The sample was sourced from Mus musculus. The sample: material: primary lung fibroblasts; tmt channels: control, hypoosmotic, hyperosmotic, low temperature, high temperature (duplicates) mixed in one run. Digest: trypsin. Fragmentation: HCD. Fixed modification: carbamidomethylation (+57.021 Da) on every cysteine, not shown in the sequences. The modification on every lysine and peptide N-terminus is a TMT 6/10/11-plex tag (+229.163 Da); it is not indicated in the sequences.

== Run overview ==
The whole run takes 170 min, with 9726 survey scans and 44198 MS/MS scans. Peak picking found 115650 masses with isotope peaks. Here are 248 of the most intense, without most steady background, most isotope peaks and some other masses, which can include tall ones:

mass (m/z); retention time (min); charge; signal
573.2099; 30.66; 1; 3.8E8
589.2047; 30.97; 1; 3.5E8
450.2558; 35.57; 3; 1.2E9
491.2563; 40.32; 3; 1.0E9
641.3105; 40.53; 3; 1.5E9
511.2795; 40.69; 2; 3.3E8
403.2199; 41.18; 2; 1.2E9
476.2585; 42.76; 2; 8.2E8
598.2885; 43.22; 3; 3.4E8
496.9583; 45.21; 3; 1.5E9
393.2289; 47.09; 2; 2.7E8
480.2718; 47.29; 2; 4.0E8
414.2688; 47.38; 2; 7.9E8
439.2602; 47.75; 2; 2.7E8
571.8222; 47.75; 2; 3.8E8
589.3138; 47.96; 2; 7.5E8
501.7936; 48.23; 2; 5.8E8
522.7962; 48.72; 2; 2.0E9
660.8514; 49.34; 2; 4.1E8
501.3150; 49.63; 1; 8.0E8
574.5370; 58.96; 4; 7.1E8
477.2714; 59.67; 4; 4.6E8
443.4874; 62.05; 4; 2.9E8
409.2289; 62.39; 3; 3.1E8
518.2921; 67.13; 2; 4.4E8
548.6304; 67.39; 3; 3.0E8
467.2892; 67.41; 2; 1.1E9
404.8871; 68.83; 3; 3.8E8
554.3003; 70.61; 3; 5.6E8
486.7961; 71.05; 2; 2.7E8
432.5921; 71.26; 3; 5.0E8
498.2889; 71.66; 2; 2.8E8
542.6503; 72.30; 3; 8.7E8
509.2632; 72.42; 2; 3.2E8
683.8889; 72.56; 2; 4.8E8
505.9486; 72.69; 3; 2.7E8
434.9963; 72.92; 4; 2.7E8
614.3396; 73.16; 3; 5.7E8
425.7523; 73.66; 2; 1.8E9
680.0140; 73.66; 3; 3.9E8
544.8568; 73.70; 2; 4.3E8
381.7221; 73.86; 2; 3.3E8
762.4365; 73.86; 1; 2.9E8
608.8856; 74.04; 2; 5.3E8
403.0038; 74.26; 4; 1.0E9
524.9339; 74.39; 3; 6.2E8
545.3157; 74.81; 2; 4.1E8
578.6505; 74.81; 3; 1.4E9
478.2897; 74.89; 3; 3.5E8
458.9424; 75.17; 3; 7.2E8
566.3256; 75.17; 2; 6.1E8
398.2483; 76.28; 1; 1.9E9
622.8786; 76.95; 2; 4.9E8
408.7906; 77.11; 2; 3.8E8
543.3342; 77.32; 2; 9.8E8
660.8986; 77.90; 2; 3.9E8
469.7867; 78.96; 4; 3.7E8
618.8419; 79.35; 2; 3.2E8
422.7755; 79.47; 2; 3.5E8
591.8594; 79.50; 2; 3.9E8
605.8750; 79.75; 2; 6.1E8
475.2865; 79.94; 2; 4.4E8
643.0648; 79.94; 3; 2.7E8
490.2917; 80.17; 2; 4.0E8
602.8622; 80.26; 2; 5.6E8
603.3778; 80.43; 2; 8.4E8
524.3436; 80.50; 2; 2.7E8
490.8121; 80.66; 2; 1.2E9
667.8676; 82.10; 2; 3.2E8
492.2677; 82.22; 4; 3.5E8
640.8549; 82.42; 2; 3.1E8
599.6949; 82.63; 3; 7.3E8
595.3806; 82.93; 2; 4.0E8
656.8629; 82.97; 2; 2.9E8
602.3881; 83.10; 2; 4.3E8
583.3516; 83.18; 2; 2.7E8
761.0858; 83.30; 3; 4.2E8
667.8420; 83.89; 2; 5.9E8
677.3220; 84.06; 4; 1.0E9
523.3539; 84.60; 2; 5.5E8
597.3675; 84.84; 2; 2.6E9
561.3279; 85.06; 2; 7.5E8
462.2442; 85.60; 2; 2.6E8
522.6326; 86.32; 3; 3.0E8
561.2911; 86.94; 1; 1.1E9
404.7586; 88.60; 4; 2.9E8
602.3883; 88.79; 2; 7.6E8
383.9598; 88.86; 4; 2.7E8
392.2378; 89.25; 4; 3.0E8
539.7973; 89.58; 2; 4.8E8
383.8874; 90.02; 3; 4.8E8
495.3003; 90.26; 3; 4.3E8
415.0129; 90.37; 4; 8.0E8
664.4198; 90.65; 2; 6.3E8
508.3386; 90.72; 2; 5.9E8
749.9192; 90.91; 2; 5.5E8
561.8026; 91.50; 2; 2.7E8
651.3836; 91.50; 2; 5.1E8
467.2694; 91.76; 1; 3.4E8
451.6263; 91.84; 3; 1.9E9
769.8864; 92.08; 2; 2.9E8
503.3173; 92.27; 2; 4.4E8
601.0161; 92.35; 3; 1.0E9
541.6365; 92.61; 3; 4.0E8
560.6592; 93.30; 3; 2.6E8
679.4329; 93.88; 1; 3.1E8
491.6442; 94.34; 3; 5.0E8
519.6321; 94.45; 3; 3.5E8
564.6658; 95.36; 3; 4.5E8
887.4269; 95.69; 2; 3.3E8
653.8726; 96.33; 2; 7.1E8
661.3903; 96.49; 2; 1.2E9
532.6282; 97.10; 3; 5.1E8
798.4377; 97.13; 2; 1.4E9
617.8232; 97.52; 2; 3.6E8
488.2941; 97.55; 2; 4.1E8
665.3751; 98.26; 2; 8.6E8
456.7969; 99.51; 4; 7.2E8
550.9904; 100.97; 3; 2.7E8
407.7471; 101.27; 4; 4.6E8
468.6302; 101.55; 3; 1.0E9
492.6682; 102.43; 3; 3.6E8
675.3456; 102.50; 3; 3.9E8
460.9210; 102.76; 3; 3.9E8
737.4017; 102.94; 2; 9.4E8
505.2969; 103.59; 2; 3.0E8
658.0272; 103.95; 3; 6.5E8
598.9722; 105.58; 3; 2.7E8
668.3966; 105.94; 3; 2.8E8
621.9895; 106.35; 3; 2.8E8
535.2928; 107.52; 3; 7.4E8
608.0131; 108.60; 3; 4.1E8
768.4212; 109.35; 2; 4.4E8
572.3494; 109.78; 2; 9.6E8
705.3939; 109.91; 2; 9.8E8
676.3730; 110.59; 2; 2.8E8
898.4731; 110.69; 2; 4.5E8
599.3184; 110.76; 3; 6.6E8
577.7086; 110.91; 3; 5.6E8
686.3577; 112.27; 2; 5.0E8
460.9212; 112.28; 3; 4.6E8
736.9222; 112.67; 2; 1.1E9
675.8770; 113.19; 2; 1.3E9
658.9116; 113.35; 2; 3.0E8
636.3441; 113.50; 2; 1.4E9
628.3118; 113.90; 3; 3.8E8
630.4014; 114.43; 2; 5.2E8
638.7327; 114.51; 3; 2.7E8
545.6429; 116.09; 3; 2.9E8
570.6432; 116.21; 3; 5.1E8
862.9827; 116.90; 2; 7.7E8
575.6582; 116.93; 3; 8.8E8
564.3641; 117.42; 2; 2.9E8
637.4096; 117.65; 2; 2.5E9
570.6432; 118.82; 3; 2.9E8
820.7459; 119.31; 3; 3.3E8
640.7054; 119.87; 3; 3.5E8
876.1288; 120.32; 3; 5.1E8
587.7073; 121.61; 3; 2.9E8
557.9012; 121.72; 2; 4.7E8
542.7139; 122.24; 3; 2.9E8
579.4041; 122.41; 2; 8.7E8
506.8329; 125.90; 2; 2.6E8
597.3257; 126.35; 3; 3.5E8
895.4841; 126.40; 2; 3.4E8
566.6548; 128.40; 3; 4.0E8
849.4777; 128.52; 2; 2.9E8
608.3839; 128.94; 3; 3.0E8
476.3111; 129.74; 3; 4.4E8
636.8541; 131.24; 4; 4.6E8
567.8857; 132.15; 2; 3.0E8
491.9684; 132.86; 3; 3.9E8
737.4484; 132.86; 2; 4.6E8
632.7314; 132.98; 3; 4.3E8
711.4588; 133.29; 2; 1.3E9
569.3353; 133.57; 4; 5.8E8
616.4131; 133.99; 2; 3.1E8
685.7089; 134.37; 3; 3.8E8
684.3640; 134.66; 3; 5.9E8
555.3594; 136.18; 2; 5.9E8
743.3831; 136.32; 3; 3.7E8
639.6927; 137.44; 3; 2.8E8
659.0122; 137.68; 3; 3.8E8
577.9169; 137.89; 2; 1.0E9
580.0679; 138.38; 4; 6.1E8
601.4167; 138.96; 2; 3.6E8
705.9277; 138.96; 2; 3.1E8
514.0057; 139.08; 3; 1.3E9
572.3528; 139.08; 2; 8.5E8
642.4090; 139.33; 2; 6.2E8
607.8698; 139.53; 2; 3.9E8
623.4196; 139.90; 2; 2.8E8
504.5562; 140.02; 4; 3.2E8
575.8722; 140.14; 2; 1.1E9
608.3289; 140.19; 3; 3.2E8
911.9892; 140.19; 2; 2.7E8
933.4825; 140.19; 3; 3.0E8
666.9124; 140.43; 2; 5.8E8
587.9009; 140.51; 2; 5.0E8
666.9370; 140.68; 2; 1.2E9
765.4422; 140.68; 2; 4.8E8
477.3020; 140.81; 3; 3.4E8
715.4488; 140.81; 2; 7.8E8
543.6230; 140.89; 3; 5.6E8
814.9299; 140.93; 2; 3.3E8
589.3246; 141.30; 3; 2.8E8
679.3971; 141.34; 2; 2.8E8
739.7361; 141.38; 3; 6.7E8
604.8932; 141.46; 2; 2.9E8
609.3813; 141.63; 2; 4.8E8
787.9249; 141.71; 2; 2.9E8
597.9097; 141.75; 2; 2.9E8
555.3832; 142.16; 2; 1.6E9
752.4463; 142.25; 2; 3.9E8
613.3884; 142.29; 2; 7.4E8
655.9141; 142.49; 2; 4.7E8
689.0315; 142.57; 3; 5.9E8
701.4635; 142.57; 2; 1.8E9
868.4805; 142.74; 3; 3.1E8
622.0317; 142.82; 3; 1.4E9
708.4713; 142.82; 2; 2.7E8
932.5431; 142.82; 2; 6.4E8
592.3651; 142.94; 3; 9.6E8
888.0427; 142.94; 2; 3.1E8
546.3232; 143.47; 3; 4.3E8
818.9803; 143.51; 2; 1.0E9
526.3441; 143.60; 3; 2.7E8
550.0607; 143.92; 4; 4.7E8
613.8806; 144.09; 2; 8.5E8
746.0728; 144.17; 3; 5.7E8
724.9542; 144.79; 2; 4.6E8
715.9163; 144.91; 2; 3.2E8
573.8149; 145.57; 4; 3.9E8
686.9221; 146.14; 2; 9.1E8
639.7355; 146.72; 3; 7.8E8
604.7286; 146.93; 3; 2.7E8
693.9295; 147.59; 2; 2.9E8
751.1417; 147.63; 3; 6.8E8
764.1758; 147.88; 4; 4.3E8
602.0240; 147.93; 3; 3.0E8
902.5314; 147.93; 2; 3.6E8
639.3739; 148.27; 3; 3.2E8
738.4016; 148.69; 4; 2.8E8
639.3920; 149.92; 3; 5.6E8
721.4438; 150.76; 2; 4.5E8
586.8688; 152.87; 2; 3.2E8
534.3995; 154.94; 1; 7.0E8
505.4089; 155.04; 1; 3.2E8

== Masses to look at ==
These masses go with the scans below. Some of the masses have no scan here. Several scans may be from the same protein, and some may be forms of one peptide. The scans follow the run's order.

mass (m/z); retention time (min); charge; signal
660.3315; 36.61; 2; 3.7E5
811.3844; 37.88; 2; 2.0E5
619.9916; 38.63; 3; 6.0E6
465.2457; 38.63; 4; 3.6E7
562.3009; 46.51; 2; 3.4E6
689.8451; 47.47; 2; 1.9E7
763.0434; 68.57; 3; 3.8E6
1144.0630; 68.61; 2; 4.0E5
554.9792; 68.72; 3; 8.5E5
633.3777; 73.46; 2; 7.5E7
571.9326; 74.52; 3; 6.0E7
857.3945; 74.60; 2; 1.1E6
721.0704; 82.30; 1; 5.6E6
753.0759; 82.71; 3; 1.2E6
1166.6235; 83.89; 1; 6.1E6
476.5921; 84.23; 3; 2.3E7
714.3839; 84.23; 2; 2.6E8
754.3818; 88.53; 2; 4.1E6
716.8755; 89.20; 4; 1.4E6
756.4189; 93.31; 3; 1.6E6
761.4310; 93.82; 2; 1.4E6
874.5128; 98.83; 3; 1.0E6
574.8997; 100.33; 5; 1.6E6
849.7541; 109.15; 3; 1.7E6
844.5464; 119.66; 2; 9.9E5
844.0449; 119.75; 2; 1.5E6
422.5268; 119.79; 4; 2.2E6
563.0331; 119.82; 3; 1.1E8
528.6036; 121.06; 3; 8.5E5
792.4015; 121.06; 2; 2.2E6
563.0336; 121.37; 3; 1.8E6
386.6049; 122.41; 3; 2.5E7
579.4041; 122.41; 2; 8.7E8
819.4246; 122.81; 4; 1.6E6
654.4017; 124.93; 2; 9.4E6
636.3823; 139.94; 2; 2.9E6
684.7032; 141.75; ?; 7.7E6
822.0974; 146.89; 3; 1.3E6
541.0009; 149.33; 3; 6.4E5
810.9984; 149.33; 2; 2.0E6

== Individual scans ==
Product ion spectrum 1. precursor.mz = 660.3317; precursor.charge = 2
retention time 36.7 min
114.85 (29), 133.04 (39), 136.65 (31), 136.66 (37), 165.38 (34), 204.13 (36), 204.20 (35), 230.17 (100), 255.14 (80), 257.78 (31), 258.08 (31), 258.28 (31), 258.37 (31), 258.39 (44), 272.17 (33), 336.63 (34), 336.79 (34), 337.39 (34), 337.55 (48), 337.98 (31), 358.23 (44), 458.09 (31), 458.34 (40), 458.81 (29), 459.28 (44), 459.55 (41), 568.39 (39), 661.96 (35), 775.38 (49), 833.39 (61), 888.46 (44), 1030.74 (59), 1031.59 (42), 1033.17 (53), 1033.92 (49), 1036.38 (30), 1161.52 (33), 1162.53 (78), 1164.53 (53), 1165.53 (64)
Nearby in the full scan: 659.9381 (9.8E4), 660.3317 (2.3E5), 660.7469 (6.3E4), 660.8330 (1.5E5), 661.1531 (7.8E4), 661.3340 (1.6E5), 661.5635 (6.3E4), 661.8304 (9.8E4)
Fragment ions: 133.04 (imm. C(cam)), 230.17 (intact tag), 255.14 (y2-NH3), 272.17 (y2), 358.23 (b1), 775.38 (b6), 833.39 (y8), 888.46 (b7)
Potential peptides:
1. QEGSGSLCPR | 0.99
Protein: Junctional cadherin 5-associated protein (Jcad, Q5DTX6)

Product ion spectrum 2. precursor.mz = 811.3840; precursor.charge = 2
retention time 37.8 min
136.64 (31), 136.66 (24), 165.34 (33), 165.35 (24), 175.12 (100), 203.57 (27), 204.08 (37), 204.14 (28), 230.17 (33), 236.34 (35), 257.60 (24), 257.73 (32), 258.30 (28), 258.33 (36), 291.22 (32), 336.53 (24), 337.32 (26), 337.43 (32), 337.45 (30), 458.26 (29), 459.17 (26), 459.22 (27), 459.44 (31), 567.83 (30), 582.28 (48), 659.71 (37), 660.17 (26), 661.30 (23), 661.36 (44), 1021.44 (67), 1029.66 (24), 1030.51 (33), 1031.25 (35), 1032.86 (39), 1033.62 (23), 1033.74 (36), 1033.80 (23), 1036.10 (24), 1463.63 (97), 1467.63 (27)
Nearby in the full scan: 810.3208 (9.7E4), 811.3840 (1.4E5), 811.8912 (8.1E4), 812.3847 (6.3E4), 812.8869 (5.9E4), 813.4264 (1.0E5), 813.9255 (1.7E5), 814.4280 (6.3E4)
Fragment ions: no ion series assigned
Potential peptides: no peptide assigned

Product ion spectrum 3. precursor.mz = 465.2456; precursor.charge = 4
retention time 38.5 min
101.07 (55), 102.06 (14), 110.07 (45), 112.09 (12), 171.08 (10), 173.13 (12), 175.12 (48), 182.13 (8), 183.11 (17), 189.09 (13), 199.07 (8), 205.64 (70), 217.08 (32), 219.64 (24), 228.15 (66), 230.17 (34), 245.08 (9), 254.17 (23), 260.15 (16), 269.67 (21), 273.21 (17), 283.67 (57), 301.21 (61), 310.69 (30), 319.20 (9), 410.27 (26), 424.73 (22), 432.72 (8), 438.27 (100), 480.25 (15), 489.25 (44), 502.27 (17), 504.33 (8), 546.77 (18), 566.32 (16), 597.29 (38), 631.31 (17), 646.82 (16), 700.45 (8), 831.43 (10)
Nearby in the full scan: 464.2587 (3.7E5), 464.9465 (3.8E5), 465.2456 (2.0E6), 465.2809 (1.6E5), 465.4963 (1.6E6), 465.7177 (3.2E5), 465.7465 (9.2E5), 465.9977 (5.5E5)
Fragment ions: 101.07 (imm. Q), 102.06 (imm. E), 110.07 (imm. H), 112.09 (imm. R-NH3), 171.08 (ST-H2O internal), 175.12 (y1), 189.09 (ST internal), 199.07 (TD-H2O internal), 217.08 (TD internal), 219.64 (b2++), 230.17 (intact tag), 245.08 (DE internal), 260.15 (y4++), 273.21 (a1), 283.67 (b3++), 301.21 (b1), 410.27 (a2), 424.73 (y7++), 432.72 (b6-NH3++), 438.27 (b2), 480.25 (y8-H2O++), 489.25 (y8++), 502.27 (y4-NH3), 546.77 (y9++), 566.32 (b3), 597.29 (y10++), 631.31 (y5-NH3), 646.82 (y11++), 831.43 (y7-NH3)
Potential peptides:
1. AHQVTDESLESTRR | 0.99
Protein: Synaptosomal-associated protein 23 (Snap23, O09044)

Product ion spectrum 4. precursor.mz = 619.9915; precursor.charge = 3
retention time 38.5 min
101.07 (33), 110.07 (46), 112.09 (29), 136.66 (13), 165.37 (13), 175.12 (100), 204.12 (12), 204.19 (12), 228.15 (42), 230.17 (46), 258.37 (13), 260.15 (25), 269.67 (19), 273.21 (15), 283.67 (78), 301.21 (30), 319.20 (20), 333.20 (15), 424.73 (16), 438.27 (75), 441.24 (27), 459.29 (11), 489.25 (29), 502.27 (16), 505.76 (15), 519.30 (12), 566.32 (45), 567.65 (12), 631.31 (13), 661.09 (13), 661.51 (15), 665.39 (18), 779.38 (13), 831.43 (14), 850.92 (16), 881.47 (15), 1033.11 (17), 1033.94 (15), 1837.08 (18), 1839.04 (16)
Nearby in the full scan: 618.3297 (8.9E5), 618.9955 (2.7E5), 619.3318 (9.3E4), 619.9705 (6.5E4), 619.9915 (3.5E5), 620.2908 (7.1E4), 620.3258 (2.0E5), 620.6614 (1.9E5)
The same neutral mass as scan 3, at another charge and at about the same time. Recurring here: that scan's b1, b2, b3, b3++, y1, y4++, y7++ and y8++.
Fragment ions: 101.07 (imm. Q), 110.07 (imm. H), 112.09 (imm. R-NH3), 175.12 (y1), 230.17 (intact tag), 260.15 (y4++), 273.21 (a1), 283.67 (b3++), 301.21 (b1), 333.20 (b4++), 424.73 (y7++), 438.27 (b2), 441.24 (b6++), 489.25 (y8++), 502.27 (y4-NH3), 505.76 (b7++), 519.30 (y4), 566.32 (b3), 631.31 (y5-NH3), 665.39 (b4), 779.38 (y13++), 831.43 (y7-NH3), 881.47 (b6)
Potential peptides:
1. AHQVTDESLESTRR | 0.99
Protein: Synaptosomal-associated protein 23 (Snap23, O09044)

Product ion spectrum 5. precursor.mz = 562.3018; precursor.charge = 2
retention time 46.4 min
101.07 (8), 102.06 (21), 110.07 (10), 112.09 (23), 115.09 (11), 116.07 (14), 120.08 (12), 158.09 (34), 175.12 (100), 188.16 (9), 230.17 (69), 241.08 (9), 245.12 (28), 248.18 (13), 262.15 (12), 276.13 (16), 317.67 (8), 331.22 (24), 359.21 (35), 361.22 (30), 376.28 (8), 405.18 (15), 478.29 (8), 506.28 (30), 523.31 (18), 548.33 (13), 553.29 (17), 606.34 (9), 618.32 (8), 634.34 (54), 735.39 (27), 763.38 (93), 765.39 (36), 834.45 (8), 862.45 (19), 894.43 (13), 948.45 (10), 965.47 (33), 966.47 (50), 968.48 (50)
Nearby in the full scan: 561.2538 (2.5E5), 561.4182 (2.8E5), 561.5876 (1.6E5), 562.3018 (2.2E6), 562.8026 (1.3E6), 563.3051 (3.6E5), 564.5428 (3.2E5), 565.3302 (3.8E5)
Fragment ions: 101.07 (imm. Q), 102.06 (imm. E), 112.09 (imm. R-NH3), 120.08 (imm. F), 158.09 (y1-NH3), 175.12 (y1), 230.17 (intact tag), 245.12 (y2-NH3), 262.15 (y2), 276.13 (FQ internal), 331.22 (a1), 359.21 (b1), 361.22 (y3), 405.18 (FQE internal), 478.29 (a2), 506.28 (b2), 553.29 (precursor-H2O++), 606.34 (a3), 618.32 (y5), 634.34 (b3), 735.39 (a4), 763.38 (b4), 765.39 (y6), 834.45 (a5), 862.45 (b5)
Potential peptides:
1. EFQEVSR | 0.99
Protein: Dystonin (Dst, Q91ZU6)

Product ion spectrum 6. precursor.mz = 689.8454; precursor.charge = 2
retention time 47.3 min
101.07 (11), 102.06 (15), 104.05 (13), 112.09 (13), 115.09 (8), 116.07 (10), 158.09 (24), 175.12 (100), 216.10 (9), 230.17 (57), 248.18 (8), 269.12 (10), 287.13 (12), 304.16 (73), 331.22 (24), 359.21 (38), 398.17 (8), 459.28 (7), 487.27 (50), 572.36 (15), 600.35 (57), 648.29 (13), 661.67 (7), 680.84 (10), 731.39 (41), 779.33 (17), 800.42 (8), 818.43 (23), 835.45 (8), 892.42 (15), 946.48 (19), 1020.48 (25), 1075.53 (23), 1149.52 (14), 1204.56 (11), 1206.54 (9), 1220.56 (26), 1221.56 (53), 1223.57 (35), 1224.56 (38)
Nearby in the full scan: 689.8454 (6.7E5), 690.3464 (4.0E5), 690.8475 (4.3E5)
Fragment ions: 101.07 (imm. Q), 102.06 (imm. E), 104.05 (imm. M), 112.09 (imm. R-NH3), 158.09 (y1-NH3), 175.12 (y1), 216.10 (SQ internal), 230.17 (intact tag), 287.13 (y2-NH3), 304.16 (y2), 331.22 (a1), 359.21 (b1), 459.28 (a2), 487.27 (b2), 572.36 (a3), 600.35 (b3), 648.29 (y5), 680.84 (precursor-H2O++), 731.39 (b4), 779.33 (y6), 800.42 (b5-H2O), 818.43 (b5), 892.42 (y7), 946.48 (b6), 1020.48 (y8), 1075.53 (b7), 1204.56 (b8)
Potential peptides:
1. EQLMSQEER | 0.99
Protein: Guanine nucleotide-binding protein-like 1 (Gnl1, P36916)

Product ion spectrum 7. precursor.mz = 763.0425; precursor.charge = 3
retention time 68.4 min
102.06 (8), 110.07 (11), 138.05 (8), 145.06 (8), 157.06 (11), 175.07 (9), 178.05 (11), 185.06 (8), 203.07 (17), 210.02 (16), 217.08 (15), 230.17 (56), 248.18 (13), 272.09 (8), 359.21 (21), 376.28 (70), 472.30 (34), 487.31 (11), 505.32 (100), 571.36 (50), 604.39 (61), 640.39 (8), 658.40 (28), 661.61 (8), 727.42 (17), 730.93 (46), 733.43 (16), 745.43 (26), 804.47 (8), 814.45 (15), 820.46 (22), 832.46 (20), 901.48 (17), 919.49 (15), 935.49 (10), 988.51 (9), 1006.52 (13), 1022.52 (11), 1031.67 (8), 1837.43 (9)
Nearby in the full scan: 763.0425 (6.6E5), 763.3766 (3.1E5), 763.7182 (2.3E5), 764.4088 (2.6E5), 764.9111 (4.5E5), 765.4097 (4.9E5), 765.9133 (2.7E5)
Fragment ions: 102.06 (imm. E), 145.06 (SG internal), 157.06 (SS-H2O internal), 175.07 (SS internal), 185.06 (SD-H2O internal), 203.07 (SD internal), 217.08 (SE internal), 230.17 (intact tag), 359.21 (b1), 376.28 (y1), 472.30 (b2), 487.31 (y2-H2O), 505.32 (y2), 571.36 (b3), 604.39 (y3), 640.39 (b4-H2O), 658.40 (b4), 727.42 (b5-H2O), 733.43 (y4), 745.43 (b5), 804.47 (a6), 814.45 (b6-H2O), 820.46 (y5), 832.46 (b6), 901.48 (b7-H2O), 919.49 (b7), 935.49 (y6), 988.51 (b8-H2O), 1006.52 (b8), 1022.52 (y7)
Potential peptides:
1. ELVSSSSSGSDSDSEVEK | 0.99
Protein: Activated RNA polymerase II transcriptional coactivator p15 (Sub1, P11031)

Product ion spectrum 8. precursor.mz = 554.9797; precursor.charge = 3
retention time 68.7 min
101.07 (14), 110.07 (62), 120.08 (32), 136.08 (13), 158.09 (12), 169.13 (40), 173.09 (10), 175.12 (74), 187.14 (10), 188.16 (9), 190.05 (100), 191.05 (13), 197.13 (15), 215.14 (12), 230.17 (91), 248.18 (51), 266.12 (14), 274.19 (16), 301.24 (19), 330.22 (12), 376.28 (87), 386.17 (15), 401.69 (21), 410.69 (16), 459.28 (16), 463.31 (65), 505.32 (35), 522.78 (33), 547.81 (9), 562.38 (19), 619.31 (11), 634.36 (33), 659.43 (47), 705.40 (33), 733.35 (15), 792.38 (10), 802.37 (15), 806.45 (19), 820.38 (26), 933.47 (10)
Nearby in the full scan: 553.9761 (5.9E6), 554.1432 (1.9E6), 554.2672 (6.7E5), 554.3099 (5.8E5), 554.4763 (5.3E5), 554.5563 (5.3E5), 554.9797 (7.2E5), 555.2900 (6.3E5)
Fragment ions: 101.07 (imm. Q), 230.17 (intact tag), 330.22 (y4++), 376.28 (y1), 459.28 (b2), 463.31 (y2), 562.38 (y3), 619.31 (b3), 659.43 (y4), 733.35 (b4), 792.38 (a5), 802.37 (b5-H2O), 820.38 (b5), 933.47 (b6)
Potential peptides:
1. TQCNSLAPVSK | 0.99
Protein: Proline-rich protein 14 (Prr14, Q7TPN9)

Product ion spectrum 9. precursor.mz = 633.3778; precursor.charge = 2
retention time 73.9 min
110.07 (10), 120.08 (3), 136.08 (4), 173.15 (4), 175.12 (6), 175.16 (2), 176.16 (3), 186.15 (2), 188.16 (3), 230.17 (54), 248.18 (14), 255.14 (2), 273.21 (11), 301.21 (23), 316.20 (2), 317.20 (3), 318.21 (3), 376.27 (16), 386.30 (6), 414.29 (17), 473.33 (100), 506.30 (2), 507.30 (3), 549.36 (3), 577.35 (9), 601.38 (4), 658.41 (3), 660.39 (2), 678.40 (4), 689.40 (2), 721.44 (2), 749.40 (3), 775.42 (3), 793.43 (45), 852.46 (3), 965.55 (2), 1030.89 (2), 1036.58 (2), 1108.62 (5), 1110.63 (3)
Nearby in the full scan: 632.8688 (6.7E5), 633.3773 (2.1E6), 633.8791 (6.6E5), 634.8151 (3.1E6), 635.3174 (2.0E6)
Fragment ions: 136.08 (imm. Y), 230.17 (intact tag), 273.21 (a1), 301.21 (b1), 376.27 (y1), 386.30 (a2), 414.29 (b2), 473.33 (y2), 549.36 (a3), 577.35 (b3), 660.39 (b4-H2O), 678.40 (b4), 689.40 (y4), 775.42 (b5-H2O), 793.43 (b5), 852.46 (y5), 965.55 (y6)
Potential peptides:
1. ALYTDPK | 0.99
Protein: Retinoid-inducible serine carboxypeptidase (Scpep1, Q920A5)

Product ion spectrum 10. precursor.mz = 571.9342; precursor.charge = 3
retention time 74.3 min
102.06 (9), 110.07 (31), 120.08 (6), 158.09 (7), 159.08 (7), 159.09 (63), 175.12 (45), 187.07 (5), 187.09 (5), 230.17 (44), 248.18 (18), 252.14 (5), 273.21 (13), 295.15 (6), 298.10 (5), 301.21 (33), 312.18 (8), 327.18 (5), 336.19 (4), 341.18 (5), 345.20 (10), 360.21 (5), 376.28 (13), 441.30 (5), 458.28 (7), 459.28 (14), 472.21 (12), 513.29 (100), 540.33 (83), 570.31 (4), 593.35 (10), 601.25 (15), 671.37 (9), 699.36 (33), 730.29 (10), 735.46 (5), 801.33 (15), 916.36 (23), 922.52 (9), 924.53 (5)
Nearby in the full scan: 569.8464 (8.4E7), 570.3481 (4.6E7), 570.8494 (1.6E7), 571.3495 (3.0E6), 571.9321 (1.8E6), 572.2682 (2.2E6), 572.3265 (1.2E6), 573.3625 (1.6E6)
Fragment ions: 102.06 (imm. E), 110.07 (imm. H), 158.09 (y1-NH3), 159.08 (DA-CO internal), 159.09 (imm. W), 175.12 (y1), 187.07 (DA internal), 230.17 (intact tag), 273.21 (a1), 295.15 (y2-NH3), 298.10 (CH internal), 301.21 (b1), 312.18 (y2), 472.21 (y3), 513.29 (b3), 601.25 (y4), 671.37 (a4), 699.36 (b4), 730.29 (y5), 801.33 (y6), 916.36 (y7)
Potential peptides:
1. APDWVDAEECHR | 0.99
Protein: Hepatocyte growth factor-regulated tyrosine kinase substrate (Hgs, Q99LI8)

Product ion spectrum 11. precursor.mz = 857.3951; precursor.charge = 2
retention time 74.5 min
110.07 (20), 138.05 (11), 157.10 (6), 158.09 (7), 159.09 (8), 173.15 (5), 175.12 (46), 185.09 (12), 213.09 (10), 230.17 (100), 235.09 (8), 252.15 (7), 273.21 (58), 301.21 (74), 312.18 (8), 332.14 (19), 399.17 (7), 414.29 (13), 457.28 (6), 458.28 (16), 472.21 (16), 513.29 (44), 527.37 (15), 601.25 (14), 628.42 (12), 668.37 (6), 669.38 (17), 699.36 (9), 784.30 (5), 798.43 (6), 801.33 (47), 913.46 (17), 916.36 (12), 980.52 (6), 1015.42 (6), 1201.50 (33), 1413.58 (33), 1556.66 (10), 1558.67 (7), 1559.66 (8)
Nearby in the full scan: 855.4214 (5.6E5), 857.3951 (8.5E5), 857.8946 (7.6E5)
The same neutral mass as scan 10, in a different charge state and at about the same time. Recurring here: scan 10's b3, b4, y1, y2, y3, y4, y6 and y7.
Fragment ions: 110.07 (imm. H), 158.09 (y1-NH3), 159.09 (imm. W), 175.12 (y1), 185.09 (PD-CO internal), 213.09 (PD internal), 230.17 (intact tag), 273.21 (a1), 301.21 (b1), 312.18 (y2), 399.17 (PDW internal), 472.21 (y3), 513.29 (b3), 601.25 (y4), 699.36 (b4), 784.30 (y6-NH3), 798.43 (b5), 801.33 (y6), 913.46 (b6), 916.36 (y7), 1015.42 (y8), 1201.50 (y9), 1413.58 (y11)
Potential peptides:
1. APDWVDAEECHR | 0.99
Protein: Hepatocyte growth factor-regulated tyrosine kinase substrate (Hgs, Q99LI8)

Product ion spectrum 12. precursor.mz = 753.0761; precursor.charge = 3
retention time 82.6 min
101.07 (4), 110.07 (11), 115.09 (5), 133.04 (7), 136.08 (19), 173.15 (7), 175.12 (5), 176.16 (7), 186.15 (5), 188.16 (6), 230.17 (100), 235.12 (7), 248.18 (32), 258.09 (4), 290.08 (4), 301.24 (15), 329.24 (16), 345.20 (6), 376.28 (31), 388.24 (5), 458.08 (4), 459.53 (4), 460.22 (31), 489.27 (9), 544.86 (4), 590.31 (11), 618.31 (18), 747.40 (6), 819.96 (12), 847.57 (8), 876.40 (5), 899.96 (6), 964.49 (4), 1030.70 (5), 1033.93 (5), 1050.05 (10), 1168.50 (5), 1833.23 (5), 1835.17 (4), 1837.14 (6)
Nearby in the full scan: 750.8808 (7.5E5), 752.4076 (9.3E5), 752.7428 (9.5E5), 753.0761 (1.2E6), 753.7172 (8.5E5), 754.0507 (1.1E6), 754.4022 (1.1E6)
Fragment ions: 101.07 (imm. Q), 133.04 (imm. C(cam)), 136.08 (imm. Y), 230.17 (intact tag), 301.24 (a1), 329.24 (b1), 376.28 (y1), 489.27 (b2), 544.86 (y5++), 590.31 (a3), 618.31 (b3), 847.57 (y3)
Potential peptides:
1. VCEPCYEQLNKK isolated at M+2 | 0.95
Protein: Hepatocyte growth factor-regulated tyrosine kinase substrate (Hgs, Q99LI8)

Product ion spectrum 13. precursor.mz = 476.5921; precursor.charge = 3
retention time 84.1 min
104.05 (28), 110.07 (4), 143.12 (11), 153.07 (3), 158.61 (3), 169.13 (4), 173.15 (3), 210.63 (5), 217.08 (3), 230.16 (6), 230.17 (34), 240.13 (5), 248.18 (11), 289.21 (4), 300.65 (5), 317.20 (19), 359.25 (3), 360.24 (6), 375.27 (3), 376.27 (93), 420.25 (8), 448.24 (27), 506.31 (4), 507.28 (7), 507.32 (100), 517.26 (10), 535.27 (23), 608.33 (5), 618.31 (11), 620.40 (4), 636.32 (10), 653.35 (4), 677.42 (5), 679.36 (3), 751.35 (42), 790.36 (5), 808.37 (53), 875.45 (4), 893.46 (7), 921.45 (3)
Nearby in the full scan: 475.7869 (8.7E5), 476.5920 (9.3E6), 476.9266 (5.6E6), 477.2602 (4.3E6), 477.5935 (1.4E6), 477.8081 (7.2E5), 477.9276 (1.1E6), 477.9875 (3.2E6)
Fragment ions: 104.05 (imm. M), 217.08 (TD internal), 230.17 (intact tag), 289.21 (a1), 317.20 (b1), 359.25 (y1-NH3), 376.27 (y1), 420.25 (a2), 448.24 (b2), 507.28 (a3), 507.32 (y2), 517.26 (b3-H2O), 535.27 (b3), 608.33 (a4), 618.31 (b4-H2O), 620.40 (y3), 636.32 (b4), 677.42 (y4), 751.35 (b5), 790.36 (b6-H2O), 808.37 (b6), 893.46 (a7), 921.45 (b7)
Potential peptides:
1. SMSTDGLMK | 0.99
Protein: Citrate synthase, mitochondrial (Cs, Q9CZU6)

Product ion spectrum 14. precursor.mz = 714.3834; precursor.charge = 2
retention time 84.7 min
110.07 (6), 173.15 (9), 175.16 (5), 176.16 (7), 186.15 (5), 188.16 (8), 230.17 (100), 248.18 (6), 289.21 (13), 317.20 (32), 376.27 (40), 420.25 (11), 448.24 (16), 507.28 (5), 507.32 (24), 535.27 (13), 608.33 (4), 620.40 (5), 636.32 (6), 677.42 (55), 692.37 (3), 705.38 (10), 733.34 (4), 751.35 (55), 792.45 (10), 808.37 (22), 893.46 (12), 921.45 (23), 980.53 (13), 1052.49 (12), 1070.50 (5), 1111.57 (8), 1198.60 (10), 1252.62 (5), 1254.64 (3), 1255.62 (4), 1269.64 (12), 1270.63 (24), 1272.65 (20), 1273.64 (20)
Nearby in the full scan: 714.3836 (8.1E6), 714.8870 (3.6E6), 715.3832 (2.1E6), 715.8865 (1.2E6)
The same neutral mass as scan 13, in a different charge state. Recurring here: scan 13's b4, b5, b6, b7, y1, y2, y3 and y4.
Fragment ions: 230.17 (intact tag), 289.21 (a1), 317.20 (b1), 376.27 (y1), 420.25 (a2), 448.24 (b2), 507.28 (a3), 507.32 (y2), 535.27 (b3), 608.33 (a4), 620.40 (y3), 636.32 (b4), 677.42 (y4), 705.38 (precursor-H2O++), 733.34 (b5-H2O), 751.35 (b5), 792.45 (y5), 808.37 (b6), 893.46 (a7), 921.45 (b7), 980.53 (y7), 1052.49 (b8), 1111.57 (y8)
Potential peptides:
1. SMSTDGLMK | 0.99
Protein: Citrate synthase, mitochondrial (Cs, Q9CZU6)

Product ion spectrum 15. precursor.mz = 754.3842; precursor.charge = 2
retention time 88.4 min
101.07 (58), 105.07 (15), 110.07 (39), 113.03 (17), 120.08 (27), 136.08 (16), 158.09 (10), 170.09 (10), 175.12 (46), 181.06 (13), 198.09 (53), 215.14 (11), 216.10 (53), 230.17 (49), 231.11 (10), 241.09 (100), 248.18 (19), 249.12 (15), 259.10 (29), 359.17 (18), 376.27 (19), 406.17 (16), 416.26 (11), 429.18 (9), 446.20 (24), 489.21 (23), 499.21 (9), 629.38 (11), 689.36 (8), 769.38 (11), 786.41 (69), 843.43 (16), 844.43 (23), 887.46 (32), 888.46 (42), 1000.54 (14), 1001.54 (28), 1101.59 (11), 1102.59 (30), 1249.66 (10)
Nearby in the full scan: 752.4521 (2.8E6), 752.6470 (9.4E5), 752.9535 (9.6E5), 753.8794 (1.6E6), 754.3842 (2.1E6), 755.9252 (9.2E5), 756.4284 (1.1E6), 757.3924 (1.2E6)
Fragment ions: no ion series assigned
Potential peptides: no peptide assigned

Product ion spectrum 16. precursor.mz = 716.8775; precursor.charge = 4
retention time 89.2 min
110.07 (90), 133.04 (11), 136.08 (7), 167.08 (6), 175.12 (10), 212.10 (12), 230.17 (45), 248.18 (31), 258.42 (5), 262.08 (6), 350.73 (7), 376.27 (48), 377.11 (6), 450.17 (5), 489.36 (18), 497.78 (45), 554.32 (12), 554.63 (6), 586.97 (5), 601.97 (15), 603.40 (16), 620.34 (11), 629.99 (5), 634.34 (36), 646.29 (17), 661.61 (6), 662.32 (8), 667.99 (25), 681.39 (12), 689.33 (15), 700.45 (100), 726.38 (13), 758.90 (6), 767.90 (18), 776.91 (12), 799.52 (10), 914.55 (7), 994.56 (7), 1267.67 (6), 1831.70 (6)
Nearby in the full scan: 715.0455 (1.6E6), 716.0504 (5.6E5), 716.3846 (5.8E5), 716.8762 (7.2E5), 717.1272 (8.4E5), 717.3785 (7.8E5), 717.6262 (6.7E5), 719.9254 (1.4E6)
Fragment ions: 110.07 (imm. H), 133.04 (imm. C(cam)), 136.08 (imm. Y), 212.10 (PN internal), 230.17 (intact tag), 262.08 (NM[Oxidation] internal), 350.73 (y4++), 376.27 (y1), 377.11 (NM[Oxidation]D internal), 489.36 (y2), 497.78 (b4++), 554.32 (b5++), 601.97 (b11+++), 603.40 (y3), 634.34 (b6++), 689.33 (b13+++), 700.45 (y4), 726.38 (b8++), 767.90 (b9-H2O++), 776.91 (b9++), 799.52 (y5), 914.55 (y6), 994.56 (b4), 1267.67 (b6)
Potential peptides:
1. KYEDICPSTHNM[Oxidation]DVPNIK | 0.99
Protein: Eukaryotic translation initiation factor 5A-1 (Eif5a, P63242) (or a close relative)

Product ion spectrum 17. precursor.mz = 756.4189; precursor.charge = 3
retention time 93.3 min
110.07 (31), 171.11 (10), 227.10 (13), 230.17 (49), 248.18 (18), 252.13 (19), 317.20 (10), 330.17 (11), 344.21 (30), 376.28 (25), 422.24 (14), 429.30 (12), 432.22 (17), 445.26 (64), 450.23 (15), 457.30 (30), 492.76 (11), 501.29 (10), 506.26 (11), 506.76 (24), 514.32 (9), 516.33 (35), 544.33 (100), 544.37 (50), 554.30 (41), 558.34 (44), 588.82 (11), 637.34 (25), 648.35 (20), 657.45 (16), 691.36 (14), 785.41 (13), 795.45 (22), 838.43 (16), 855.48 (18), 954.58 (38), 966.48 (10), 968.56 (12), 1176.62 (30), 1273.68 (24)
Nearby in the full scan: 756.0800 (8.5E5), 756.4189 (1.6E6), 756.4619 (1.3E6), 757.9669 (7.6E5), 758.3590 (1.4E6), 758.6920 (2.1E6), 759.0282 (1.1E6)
Fragment ions: no ion series assigned
Potential peptides: unassigned

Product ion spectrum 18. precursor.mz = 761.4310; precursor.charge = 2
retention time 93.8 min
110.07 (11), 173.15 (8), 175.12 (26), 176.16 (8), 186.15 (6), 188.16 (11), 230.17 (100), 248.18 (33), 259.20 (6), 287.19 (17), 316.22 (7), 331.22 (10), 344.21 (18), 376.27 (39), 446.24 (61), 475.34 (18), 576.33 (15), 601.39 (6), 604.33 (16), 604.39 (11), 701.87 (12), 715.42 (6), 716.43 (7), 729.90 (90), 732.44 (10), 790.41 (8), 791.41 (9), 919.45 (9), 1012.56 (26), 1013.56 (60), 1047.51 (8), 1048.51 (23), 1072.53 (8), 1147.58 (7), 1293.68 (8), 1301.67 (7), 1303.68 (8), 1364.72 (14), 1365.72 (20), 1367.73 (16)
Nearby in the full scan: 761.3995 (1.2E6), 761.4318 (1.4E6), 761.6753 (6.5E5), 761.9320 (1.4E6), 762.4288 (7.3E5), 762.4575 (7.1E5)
Fragment ions: 230.17 (intact tag), 259.20 (a1), 287.19 (b1), 316.22 (a2), 344.21 (b2), 376.27 (y1), 475.34 (y2), 576.33 (a4), 604.33 (b4), 604.39 (y3), 715.42 (y4-NH3), 732.44 (y4), 790.41 (b5), 1047.51 (b7)
Potential peptides:
1. GGPYWQEVK | 0.90
Protein: Complex I intermediate-associated protein 30, mitochondrial (Ndufaf1, Q9CWX2)

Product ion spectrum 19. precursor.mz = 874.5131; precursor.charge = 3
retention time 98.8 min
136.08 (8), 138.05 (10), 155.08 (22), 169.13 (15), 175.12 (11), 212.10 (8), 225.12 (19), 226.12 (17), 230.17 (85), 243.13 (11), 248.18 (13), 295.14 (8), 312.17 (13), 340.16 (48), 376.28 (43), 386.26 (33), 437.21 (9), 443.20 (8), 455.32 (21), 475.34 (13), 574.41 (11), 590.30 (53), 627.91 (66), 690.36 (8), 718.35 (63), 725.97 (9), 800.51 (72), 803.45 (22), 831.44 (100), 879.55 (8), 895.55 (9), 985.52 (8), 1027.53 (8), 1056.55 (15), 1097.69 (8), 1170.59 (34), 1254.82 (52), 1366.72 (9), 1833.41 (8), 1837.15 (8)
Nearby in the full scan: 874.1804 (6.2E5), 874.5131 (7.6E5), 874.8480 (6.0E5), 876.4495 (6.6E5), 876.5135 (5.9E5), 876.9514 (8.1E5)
Fragment ions: 155.08 (PG internal), 212.10 (NP internal), 226.12 (PGA internal), 230.17 (intact tag), 340.16 (PGAN internal), 376.28 (y1), 437.21 (PGANP internal), 455.32 (PK internal), 475.34 (y2), 574.41 (y3), 590.30 (b4), 627.91 (y7++), 690.36 (a5), 718.35 (b5), 725.97 (y9++), 800.51 (y5), 803.45 (a6), 831.44 (b6), 879.55 (PKPEVV internal), 895.55 (y13++), 985.52 (b8), 1056.55 (b9), 1170.59 (b10), 1254.82 (y7), 1366.72 (b12)
Potential peptides:
1. GTSDQLPGANPVPKPEVVK isolated at M+1 | 0.99
Protein: Junctional cadherin 5-associated protein (Jcad, Q5DTX6)

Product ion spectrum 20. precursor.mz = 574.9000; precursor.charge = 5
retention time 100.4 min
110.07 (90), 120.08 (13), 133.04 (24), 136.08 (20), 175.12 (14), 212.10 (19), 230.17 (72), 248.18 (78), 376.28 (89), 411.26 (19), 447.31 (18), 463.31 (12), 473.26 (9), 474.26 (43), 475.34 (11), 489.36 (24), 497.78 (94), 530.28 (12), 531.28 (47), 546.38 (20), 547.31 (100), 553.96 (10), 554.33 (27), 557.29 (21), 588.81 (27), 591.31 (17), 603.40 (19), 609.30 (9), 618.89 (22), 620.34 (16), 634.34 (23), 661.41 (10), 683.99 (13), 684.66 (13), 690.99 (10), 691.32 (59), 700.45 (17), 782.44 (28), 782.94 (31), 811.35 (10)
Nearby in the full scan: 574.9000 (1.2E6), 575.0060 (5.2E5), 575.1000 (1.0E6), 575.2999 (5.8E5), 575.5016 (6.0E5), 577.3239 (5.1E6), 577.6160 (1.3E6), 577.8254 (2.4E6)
Compared with scan 16, the neutral mass is about 5.98 Da heavier. The peaks in common include scan 16's b4++, b5++, b6++, y1, y2, y3 and y4. Moved by the same mass, divided by the ion's charge: scan 16's b13+++ to 691.32.
Fragment ions: 110.07 (imm. H), 133.04 (imm. C(cam)), 136.08 (imm. Y), 230.17 (intact tag), 376.28 (y1), 489.36 (y2), 497.78 (b4++), 554.33 (b5++), 591.31 (y8++), 603.40 (y3), 634.34 (b6++), 691.32 (b13+++), 700.45 (y4)
Potential peptides:
1. KYEDICPSTHNMDVPNIK, carrying a sodium ion in place of a proton (+21.982 Da) at an undetermined site | 0.90
Protein: Eukaryotic translation initiation factor 5A-1 (Eif5a, P63242) (or a close relative)

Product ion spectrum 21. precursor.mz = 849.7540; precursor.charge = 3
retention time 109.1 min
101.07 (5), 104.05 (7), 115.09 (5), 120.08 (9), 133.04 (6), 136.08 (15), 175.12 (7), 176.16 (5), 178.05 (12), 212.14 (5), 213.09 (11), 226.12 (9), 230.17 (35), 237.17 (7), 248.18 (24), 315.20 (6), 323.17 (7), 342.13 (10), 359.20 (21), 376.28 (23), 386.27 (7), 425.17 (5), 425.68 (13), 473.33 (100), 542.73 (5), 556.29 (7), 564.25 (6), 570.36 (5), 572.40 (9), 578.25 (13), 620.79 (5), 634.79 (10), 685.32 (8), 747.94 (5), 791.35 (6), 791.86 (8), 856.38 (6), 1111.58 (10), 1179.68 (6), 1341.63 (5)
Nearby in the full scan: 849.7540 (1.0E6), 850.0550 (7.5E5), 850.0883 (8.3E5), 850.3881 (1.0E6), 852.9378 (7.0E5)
Fragment ions: 101.07 (imm. Q), 104.05 (imm. M), 136.08 (imm. Y), 230.17 (intact tag), 376.28 (y1), 634.79 (b9++), 685.32 (b10++)
Potential peptides:
1. HTQPM[Oxidation]EQNGTYLHEGDSK isolated at M+1 | 0.35
2. HTQP[Oxidation]MEQNGTYLHEGDSK isolated at M+1 | 0.05
Protein: Dystonin (Dst, Q91ZU6), if the peptide is right

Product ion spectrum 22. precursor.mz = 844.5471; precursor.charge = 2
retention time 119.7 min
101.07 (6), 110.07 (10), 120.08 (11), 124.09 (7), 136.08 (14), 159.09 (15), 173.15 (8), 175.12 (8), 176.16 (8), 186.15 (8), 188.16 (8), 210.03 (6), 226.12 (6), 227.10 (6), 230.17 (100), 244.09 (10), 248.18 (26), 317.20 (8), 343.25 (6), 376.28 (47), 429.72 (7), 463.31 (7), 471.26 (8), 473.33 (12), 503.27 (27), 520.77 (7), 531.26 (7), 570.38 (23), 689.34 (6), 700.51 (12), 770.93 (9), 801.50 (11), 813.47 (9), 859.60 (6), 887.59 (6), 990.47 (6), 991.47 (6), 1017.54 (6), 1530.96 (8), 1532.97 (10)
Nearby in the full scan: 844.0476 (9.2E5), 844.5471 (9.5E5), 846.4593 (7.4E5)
Fragment ions: 101.07 (imm. Q), 159.09 (imm. W), 230.17 (intact tag), 343.25 (b1), 376.28 (y1), 463.31 (y2), 700.51 (b2), 801.50 (y5)
Potential peptides:
1. LKWPQLSK isolated at M+1 | 0.99
Protein: Retinoid-inducible serine carboxypeptidase (Scpep1, Q920A5)

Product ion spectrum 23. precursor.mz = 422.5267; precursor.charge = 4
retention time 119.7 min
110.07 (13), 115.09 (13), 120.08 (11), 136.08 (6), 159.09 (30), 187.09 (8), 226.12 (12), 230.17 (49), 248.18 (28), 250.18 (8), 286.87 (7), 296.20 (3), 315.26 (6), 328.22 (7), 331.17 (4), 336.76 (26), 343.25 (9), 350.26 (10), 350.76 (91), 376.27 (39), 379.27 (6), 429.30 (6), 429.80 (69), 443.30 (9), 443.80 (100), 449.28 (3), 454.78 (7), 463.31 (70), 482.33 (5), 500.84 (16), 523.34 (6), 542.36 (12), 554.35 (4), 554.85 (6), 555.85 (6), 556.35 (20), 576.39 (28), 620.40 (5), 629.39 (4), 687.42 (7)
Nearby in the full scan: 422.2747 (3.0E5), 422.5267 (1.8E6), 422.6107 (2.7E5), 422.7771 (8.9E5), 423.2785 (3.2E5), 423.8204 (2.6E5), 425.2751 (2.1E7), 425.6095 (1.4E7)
Fragment ions: 159.09 (imm. W), 226.12 (PQ internal), 230.17 (intact tag), 315.26 (a1), 343.25 (b1), 350.76 (b2++), 376.27 (y1), 443.80 (b3++), 463.31 (y2), 556.35 (b5++), 576.39 (y3), 687.42 (y4-NH3)
Potential peptides:
1. LKWPQLSK | 0.99
Protein: Retinoid-inducible serine carboxypeptidase (Scpep1, Q920A5)

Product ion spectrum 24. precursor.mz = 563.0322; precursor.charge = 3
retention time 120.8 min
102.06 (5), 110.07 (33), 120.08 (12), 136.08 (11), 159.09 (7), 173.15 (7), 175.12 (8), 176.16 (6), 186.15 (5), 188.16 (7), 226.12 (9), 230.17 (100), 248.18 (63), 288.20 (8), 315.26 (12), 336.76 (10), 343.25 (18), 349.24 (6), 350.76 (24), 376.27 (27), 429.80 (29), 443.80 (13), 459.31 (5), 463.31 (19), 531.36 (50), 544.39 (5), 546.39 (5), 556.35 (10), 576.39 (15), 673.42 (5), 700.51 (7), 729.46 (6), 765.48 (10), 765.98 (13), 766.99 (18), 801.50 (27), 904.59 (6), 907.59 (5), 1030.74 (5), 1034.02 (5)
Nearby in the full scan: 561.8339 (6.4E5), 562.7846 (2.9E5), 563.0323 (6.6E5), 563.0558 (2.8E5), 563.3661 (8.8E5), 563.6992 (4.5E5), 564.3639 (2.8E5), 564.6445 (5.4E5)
Same neutral mass as scan 23, at another charge. Recurring here: that scan's b1, b2++, b3++, b5++, y1, y2 and y3.
Fragment ions: 159.09 (imm. W), 230.17 (intact tag), 315.26 (a1), 343.25 (b1), 350.76 (b2++), 376.27 (y1), 443.80 (b3++), 463.31 (y2), 556.35 (b5++), 576.39 (y3), 700.51 (b2), 801.50 (y5)
Potential peptides:
1. LKWPQLSK | 0.99
Protein: Retinoid-inducible serine carboxypeptidase (Scpep1, Q920A5)

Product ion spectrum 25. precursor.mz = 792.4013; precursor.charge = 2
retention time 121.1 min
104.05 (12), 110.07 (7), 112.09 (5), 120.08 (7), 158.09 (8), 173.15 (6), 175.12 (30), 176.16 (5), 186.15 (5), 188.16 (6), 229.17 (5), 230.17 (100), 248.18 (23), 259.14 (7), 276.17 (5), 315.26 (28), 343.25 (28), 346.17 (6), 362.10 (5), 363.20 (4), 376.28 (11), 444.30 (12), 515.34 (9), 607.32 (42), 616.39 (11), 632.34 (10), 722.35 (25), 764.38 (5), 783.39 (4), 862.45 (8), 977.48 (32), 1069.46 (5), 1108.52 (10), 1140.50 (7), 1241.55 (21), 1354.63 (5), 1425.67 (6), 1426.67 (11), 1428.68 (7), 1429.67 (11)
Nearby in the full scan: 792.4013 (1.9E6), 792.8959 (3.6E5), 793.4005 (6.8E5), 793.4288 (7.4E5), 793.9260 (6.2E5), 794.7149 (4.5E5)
Fragment ions: 104.05 (imm. M), 112.09 (imm. R-NH3), 158.09 (y1-NH3), 175.12 (y1), 230.17 (intact tag), 259.14 (y2-NH3), 276.17 (y2), 315.26 (a1), 343.25 (b1), 346.17 (y3-NH3), 362.10 (MDD internal), 363.20 (y3), 444.30 (b2), 515.34 (b3), 607.32 (y5), 616.39 (b4), 722.35 (y6), 783.39 (precursor-H2O++), 862.45 (b6), 977.48 (b7), 1069.46 (y9), 1108.52 (b8), 1140.50 (y10), 1241.55 (y11)
Potential peptides:
1. ITATMDDMLSTR | 0.99
Protein: AT-rich interactive domain-containing protein 1A (Arid1a, A2BH40)

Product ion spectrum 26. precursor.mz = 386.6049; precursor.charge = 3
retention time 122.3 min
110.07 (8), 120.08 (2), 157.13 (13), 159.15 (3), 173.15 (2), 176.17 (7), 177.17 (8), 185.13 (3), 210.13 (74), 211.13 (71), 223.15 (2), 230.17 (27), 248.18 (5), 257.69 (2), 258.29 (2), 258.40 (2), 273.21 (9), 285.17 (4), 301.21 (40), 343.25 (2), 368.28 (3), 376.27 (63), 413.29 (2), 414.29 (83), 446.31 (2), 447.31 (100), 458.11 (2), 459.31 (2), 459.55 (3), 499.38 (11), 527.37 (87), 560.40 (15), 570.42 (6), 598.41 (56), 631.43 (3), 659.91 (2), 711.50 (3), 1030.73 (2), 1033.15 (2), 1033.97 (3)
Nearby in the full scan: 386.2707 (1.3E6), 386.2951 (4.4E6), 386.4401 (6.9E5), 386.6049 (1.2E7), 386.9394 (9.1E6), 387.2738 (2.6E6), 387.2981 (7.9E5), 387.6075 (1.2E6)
Fragment ions: 157.13 (LA-CO internal), 185.13 (LA internal), 230.17 (intact tag), 273.21 (a1), 301.21 (b1), 376.27 (y1), 414.29 (b2), 447.31 (y2), 499.38 (a3), 527.37 (b3), 560.40 (y3), 570.42 (a4), 598.41 (b4), 631.43 (y4), 711.50 (b5)
Potential peptides:
1. ALLALAK | 0.99
Protein: AT-rich interactive domain-containing protein 1A (Arid1a, A2BH40) (or a close relative)

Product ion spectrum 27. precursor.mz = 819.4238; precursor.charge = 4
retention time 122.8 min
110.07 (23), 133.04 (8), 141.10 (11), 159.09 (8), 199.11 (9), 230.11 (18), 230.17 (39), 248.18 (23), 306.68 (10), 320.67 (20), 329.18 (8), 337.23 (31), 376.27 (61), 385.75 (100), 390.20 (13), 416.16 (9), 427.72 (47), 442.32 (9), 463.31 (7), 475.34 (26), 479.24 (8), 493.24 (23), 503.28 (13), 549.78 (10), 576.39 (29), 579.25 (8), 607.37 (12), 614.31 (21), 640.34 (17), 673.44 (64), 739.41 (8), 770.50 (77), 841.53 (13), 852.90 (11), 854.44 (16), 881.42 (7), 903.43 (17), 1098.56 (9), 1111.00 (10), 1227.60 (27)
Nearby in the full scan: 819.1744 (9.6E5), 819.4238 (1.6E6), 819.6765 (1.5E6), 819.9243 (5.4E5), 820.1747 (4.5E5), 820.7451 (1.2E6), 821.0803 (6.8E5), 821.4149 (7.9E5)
Fragment ions: 110.07 (imm. H), 133.04 (imm. C(cam)), 199.11 (TP internal), 230.17 (intact tag), 320.67 (b3++), 337.23 (y4++), 376.27 (y1), 385.75 (y5++), 390.20 (b1), 416.16 (PSCA internal), 427.72 (b5++), 475.34 (y2), 493.24 (b6++), 503.28 (b2), 549.78 (b7++), 576.39 (y3), 579.25 (PNEHT internal), 614.31 (b8++), 640.34 (b3), 673.44 (y4), 739.41 (b4), 770.50 (y5), 841.53 (y6), 852.90 (b12++), 854.44 (b5), 903.43 (b13++), 1098.56 (b7), 1111.00 (b17++), 1227.60 (b8)
Potential peptides:
1. CIHVDMLEPNEHTPSCALVAPPTVK isolated at M+1 | 0.99
Protein: Dystonin (Dst, Q91ZU6)

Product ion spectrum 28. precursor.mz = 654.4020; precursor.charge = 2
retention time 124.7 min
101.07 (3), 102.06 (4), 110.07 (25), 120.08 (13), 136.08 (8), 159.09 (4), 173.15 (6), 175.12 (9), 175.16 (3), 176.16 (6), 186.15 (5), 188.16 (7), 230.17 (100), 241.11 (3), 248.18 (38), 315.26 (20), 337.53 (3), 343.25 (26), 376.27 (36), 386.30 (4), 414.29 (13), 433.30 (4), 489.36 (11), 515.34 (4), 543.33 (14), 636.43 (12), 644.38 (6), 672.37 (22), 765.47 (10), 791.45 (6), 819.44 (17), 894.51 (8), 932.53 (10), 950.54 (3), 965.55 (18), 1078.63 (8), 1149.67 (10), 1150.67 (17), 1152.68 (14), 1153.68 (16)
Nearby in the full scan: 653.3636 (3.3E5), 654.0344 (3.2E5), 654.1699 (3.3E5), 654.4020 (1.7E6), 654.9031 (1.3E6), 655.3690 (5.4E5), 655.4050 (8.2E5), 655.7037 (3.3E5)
Fragment ions: 102.06 (imm. E), 120.08 (imm. F), 230.17 (intact tag), 315.26 (a1), 343.25 (b1), 376.27 (y1), 386.30 (a2), 414.29 (b2), 489.36 (y2), 515.34 (a3), 543.33 (b3), 636.43 (y3), 644.38 (a4), 672.37 (b4), 765.47 (y4), 791.45 (a5), 819.44 (b5), 894.51 (y5), 932.53 (b6), 965.55 (y6)
Potential peptides:
1. LAEEFLK | 0.99
Protein: Dystonin (Dst, Q91ZU6)

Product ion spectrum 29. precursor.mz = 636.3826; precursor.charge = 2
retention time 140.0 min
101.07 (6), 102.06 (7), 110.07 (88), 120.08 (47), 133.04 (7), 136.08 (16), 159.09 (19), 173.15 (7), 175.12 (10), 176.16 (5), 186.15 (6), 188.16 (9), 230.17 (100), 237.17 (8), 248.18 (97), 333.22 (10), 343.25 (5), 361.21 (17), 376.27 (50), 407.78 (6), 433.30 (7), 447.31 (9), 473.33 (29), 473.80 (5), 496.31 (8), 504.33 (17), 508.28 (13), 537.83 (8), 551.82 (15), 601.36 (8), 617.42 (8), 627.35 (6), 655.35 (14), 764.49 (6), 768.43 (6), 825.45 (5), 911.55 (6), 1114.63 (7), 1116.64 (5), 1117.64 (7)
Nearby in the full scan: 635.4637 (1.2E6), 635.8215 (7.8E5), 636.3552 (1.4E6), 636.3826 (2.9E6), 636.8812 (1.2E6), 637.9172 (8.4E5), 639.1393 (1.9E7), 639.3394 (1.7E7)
Fragment ions: 120.08 (imm. F), 230.17 (intact tag), 333.22 (a1), 361.21 (b1), 376.27 (y1), 447.31 (y2), 504.33 (y3), 508.28 (b2), 617.42 (y4), 627.35 (a3), 655.35 (b3), 764.49 (y5), 768.43 (b4), 825.45 (b5), 911.55 (y6)
Potential peptides:
1. MFFLGAK | 0.99
Protein: Phosphatidylinositol N-acetylglucosaminyltransferase subunit P (Pigp, Q9JHG1)

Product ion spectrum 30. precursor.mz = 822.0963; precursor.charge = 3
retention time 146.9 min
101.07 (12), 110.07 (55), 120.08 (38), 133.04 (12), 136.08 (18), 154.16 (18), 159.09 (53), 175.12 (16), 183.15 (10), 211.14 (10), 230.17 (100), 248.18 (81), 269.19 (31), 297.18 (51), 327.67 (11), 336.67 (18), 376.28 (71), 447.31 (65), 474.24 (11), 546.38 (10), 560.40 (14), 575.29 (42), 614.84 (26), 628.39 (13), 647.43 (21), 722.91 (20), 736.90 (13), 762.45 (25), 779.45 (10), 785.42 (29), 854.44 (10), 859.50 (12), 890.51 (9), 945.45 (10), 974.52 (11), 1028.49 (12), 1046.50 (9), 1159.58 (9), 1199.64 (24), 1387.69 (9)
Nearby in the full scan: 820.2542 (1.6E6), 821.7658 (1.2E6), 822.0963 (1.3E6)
Fragment ions: 101.07 (imm. Q), 133.04 (imm. C(cam)), 159.09 (imm. W), 230.17 (intact tag), 376.28 (y1), 447.31 (y2), 474.24 (b2), 560.40 (y3), 575.29 (b3), 647.43 (y4), 762.45 (y5), 785.42 (b5), 890.51 (y6), 945.45 (b6), 1028.49 (b7-H2O), 1046.50 (b7), 1159.58 (b8), 1387.69 (b10)
Potential peptides:
1. DETPLCTLLDWQDSLAK isolated at M+1 | 0.99
Protein: AT-rich interactive domain-containing protein 1A (Arid1a, A2BH40)

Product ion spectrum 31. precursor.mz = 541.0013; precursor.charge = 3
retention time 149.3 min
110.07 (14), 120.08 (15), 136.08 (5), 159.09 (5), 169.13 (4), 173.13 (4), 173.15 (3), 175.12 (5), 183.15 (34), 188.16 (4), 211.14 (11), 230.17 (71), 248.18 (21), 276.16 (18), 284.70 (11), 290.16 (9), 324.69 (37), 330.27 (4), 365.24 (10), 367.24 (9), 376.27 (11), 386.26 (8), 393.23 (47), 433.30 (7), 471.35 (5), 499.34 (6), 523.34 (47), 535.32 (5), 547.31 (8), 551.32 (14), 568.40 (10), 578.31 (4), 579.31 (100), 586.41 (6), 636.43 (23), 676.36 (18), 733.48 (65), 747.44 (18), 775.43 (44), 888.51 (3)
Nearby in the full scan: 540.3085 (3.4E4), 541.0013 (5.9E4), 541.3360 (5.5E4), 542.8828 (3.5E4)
Fragment ions: 120.08 (imm. F), 136.08 (imm. Y), 159.09 (imm. W), 183.15 (IP-CO internal), 211.14 (IP internal), 230.17 (intact tag), 365.24 (a1), 367.24 (y4++), 393.23 (b1), 471.35 (LK internal), 523.34 (y2), 535.32 (precursor-NH3+++), 551.32 (a2), 568.40 (PLK internal), 579.31 (b2), 636.43 (y3), 676.36 (b3), 733.48 (y4), 747.44 (a4), 775.43 (b4), 888.51 (b5)
Potential peptides:
1. YWPVIPLKF | 0.99
Protein: Gem-associated protein 8 (Gemin8, Q8BHE1)

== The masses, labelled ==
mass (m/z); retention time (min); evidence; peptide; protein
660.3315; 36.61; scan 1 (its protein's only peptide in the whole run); QEGSGSLCPR; Jcad (rests on one peptide)
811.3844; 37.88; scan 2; unassigned; -
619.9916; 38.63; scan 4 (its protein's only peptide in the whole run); AHQVTDESLESTRR; Snap23 (rests on one peptide)
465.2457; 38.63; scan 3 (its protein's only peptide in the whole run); AHQVTDESLESTRR; Snap23 (rests on one peptide)
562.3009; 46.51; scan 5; EFQEVSR; Dst
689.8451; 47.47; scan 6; EQLMSQEER; Gnl1
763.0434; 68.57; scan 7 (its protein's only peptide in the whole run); ELVSSSSSGSDSDSEVEK; Sub1 (rests on one peptide)
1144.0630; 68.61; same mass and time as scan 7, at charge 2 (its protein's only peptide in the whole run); ELVSSSSSGSDSDSEVEK; Sub1 (rests on one peptide)
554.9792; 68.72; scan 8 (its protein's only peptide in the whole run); TQCNSLAPVSK; Prr14 (rests on one peptide)
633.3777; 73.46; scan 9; ALYTDPK; Scpep1
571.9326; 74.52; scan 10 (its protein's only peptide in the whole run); APDWVDAEECHR; Hgs (rests on one peptide)
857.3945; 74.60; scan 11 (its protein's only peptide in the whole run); APDWVDAEECHR; Hgs (rests on one peptide)
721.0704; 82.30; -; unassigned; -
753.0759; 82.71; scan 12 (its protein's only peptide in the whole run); VCEPCYEQLNKK isolated at M+2; Hgs (rests on one peptide)
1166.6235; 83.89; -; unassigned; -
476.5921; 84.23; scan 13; SMSTDGLMK; Cs
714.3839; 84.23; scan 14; SMSTDGLMK; Cs
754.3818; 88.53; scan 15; unassigned; -
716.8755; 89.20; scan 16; KYEDICPSTHNM[Oxidation]DVPNIK; Eif5a (or a close relative)
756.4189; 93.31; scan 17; unassigned; -
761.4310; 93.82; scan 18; GGPYWQEVK; Ndufaf1
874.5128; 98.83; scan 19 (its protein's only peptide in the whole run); GTSDQLPGANPVPKPEVVK isolated at M+1; Jcad (rests on one peptide)
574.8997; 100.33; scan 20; KYEDICPSTHNMDVPNIK with a sodium ion in place of a proton (+21.982 Da); the site is not settled; Eif5a (or a close relative)
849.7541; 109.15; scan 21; HTQPM[Oxidation]EQNGTYLHEGDSK isolated at M+1 (only a guess); Dst, if the peptide is right
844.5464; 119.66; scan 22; LKWPQLSK isolated at M+1; Scpep1
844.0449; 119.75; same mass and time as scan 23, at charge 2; LKWPQLSK; Scpep1
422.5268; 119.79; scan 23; LKWPQLSK; Scpep1
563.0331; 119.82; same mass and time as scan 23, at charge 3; LKWPQLSK; Scpep1
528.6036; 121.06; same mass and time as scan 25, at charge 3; ITATMDDMLSTR; Arid1a
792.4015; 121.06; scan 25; ITATMDDMLSTR; Arid1a
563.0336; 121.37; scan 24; LKWPQLSK; Scpep1
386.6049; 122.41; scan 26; ALLALAK; Arid1a (or a close relative)
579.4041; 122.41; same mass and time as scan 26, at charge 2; ALLALAK; Arid1a (or a close relative)
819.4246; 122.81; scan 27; CIHVDMLEPNEHTPSCALVAPPTVK isolated at M+1; Dst
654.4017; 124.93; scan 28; LAEEFLK; Dst
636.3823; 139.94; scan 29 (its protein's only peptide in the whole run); MFFLGAK; Pigp (rests on one peptide)
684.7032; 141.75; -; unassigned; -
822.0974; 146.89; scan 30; DETPLCTLLDWQDSLAK isolated at M+1; Arid1a
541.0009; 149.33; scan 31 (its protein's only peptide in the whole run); YWPVIPLKF; Gemin8 (rests on one peptide)
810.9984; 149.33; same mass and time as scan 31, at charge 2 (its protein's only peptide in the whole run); YWPVIPLKF; Gemin8 (rests on one peptide)

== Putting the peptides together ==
- Scans 1 and 19: 2 peptides of Junctional cadherin 5-associated protein (Jcad, Q5DTX6). These scans cover residues 119-128 and 778-796 of its 1320 residues.
- Scans 5, 27 and 28: 3 peptides of Dystonin (Dst, Q91ZU6). These scans cover residues 2923-2947, 3381-3387 and 4997-5003 of its 7393 residues. Scan 21 may belong here too.
- Scans 9, 22, 23 and 24: 2 peptides of Retinoid-inducible serine carboxypeptidase (Scpep1, Q920A5). These scans cover residues 386-393 and 401-407 of its 452 residues.
- Scans 10, 11 and 12: 2 peptides of Hepatocyte growth factor-regulated tyrosine kinase substrate (Hgs, Q99LI8). These scans cover residues 157-168 and 211-222 of its 775 residues.
- Scans 25, 26 and 30: 3 peptides of AT-rich interactive domain-containing protein 1A (Arid1a, A2BH40). These scans cover residues 1905-1916, 1961-1977 and 2235-2241 of its 2283 residues. 1 of the peptides could also come from a close relative.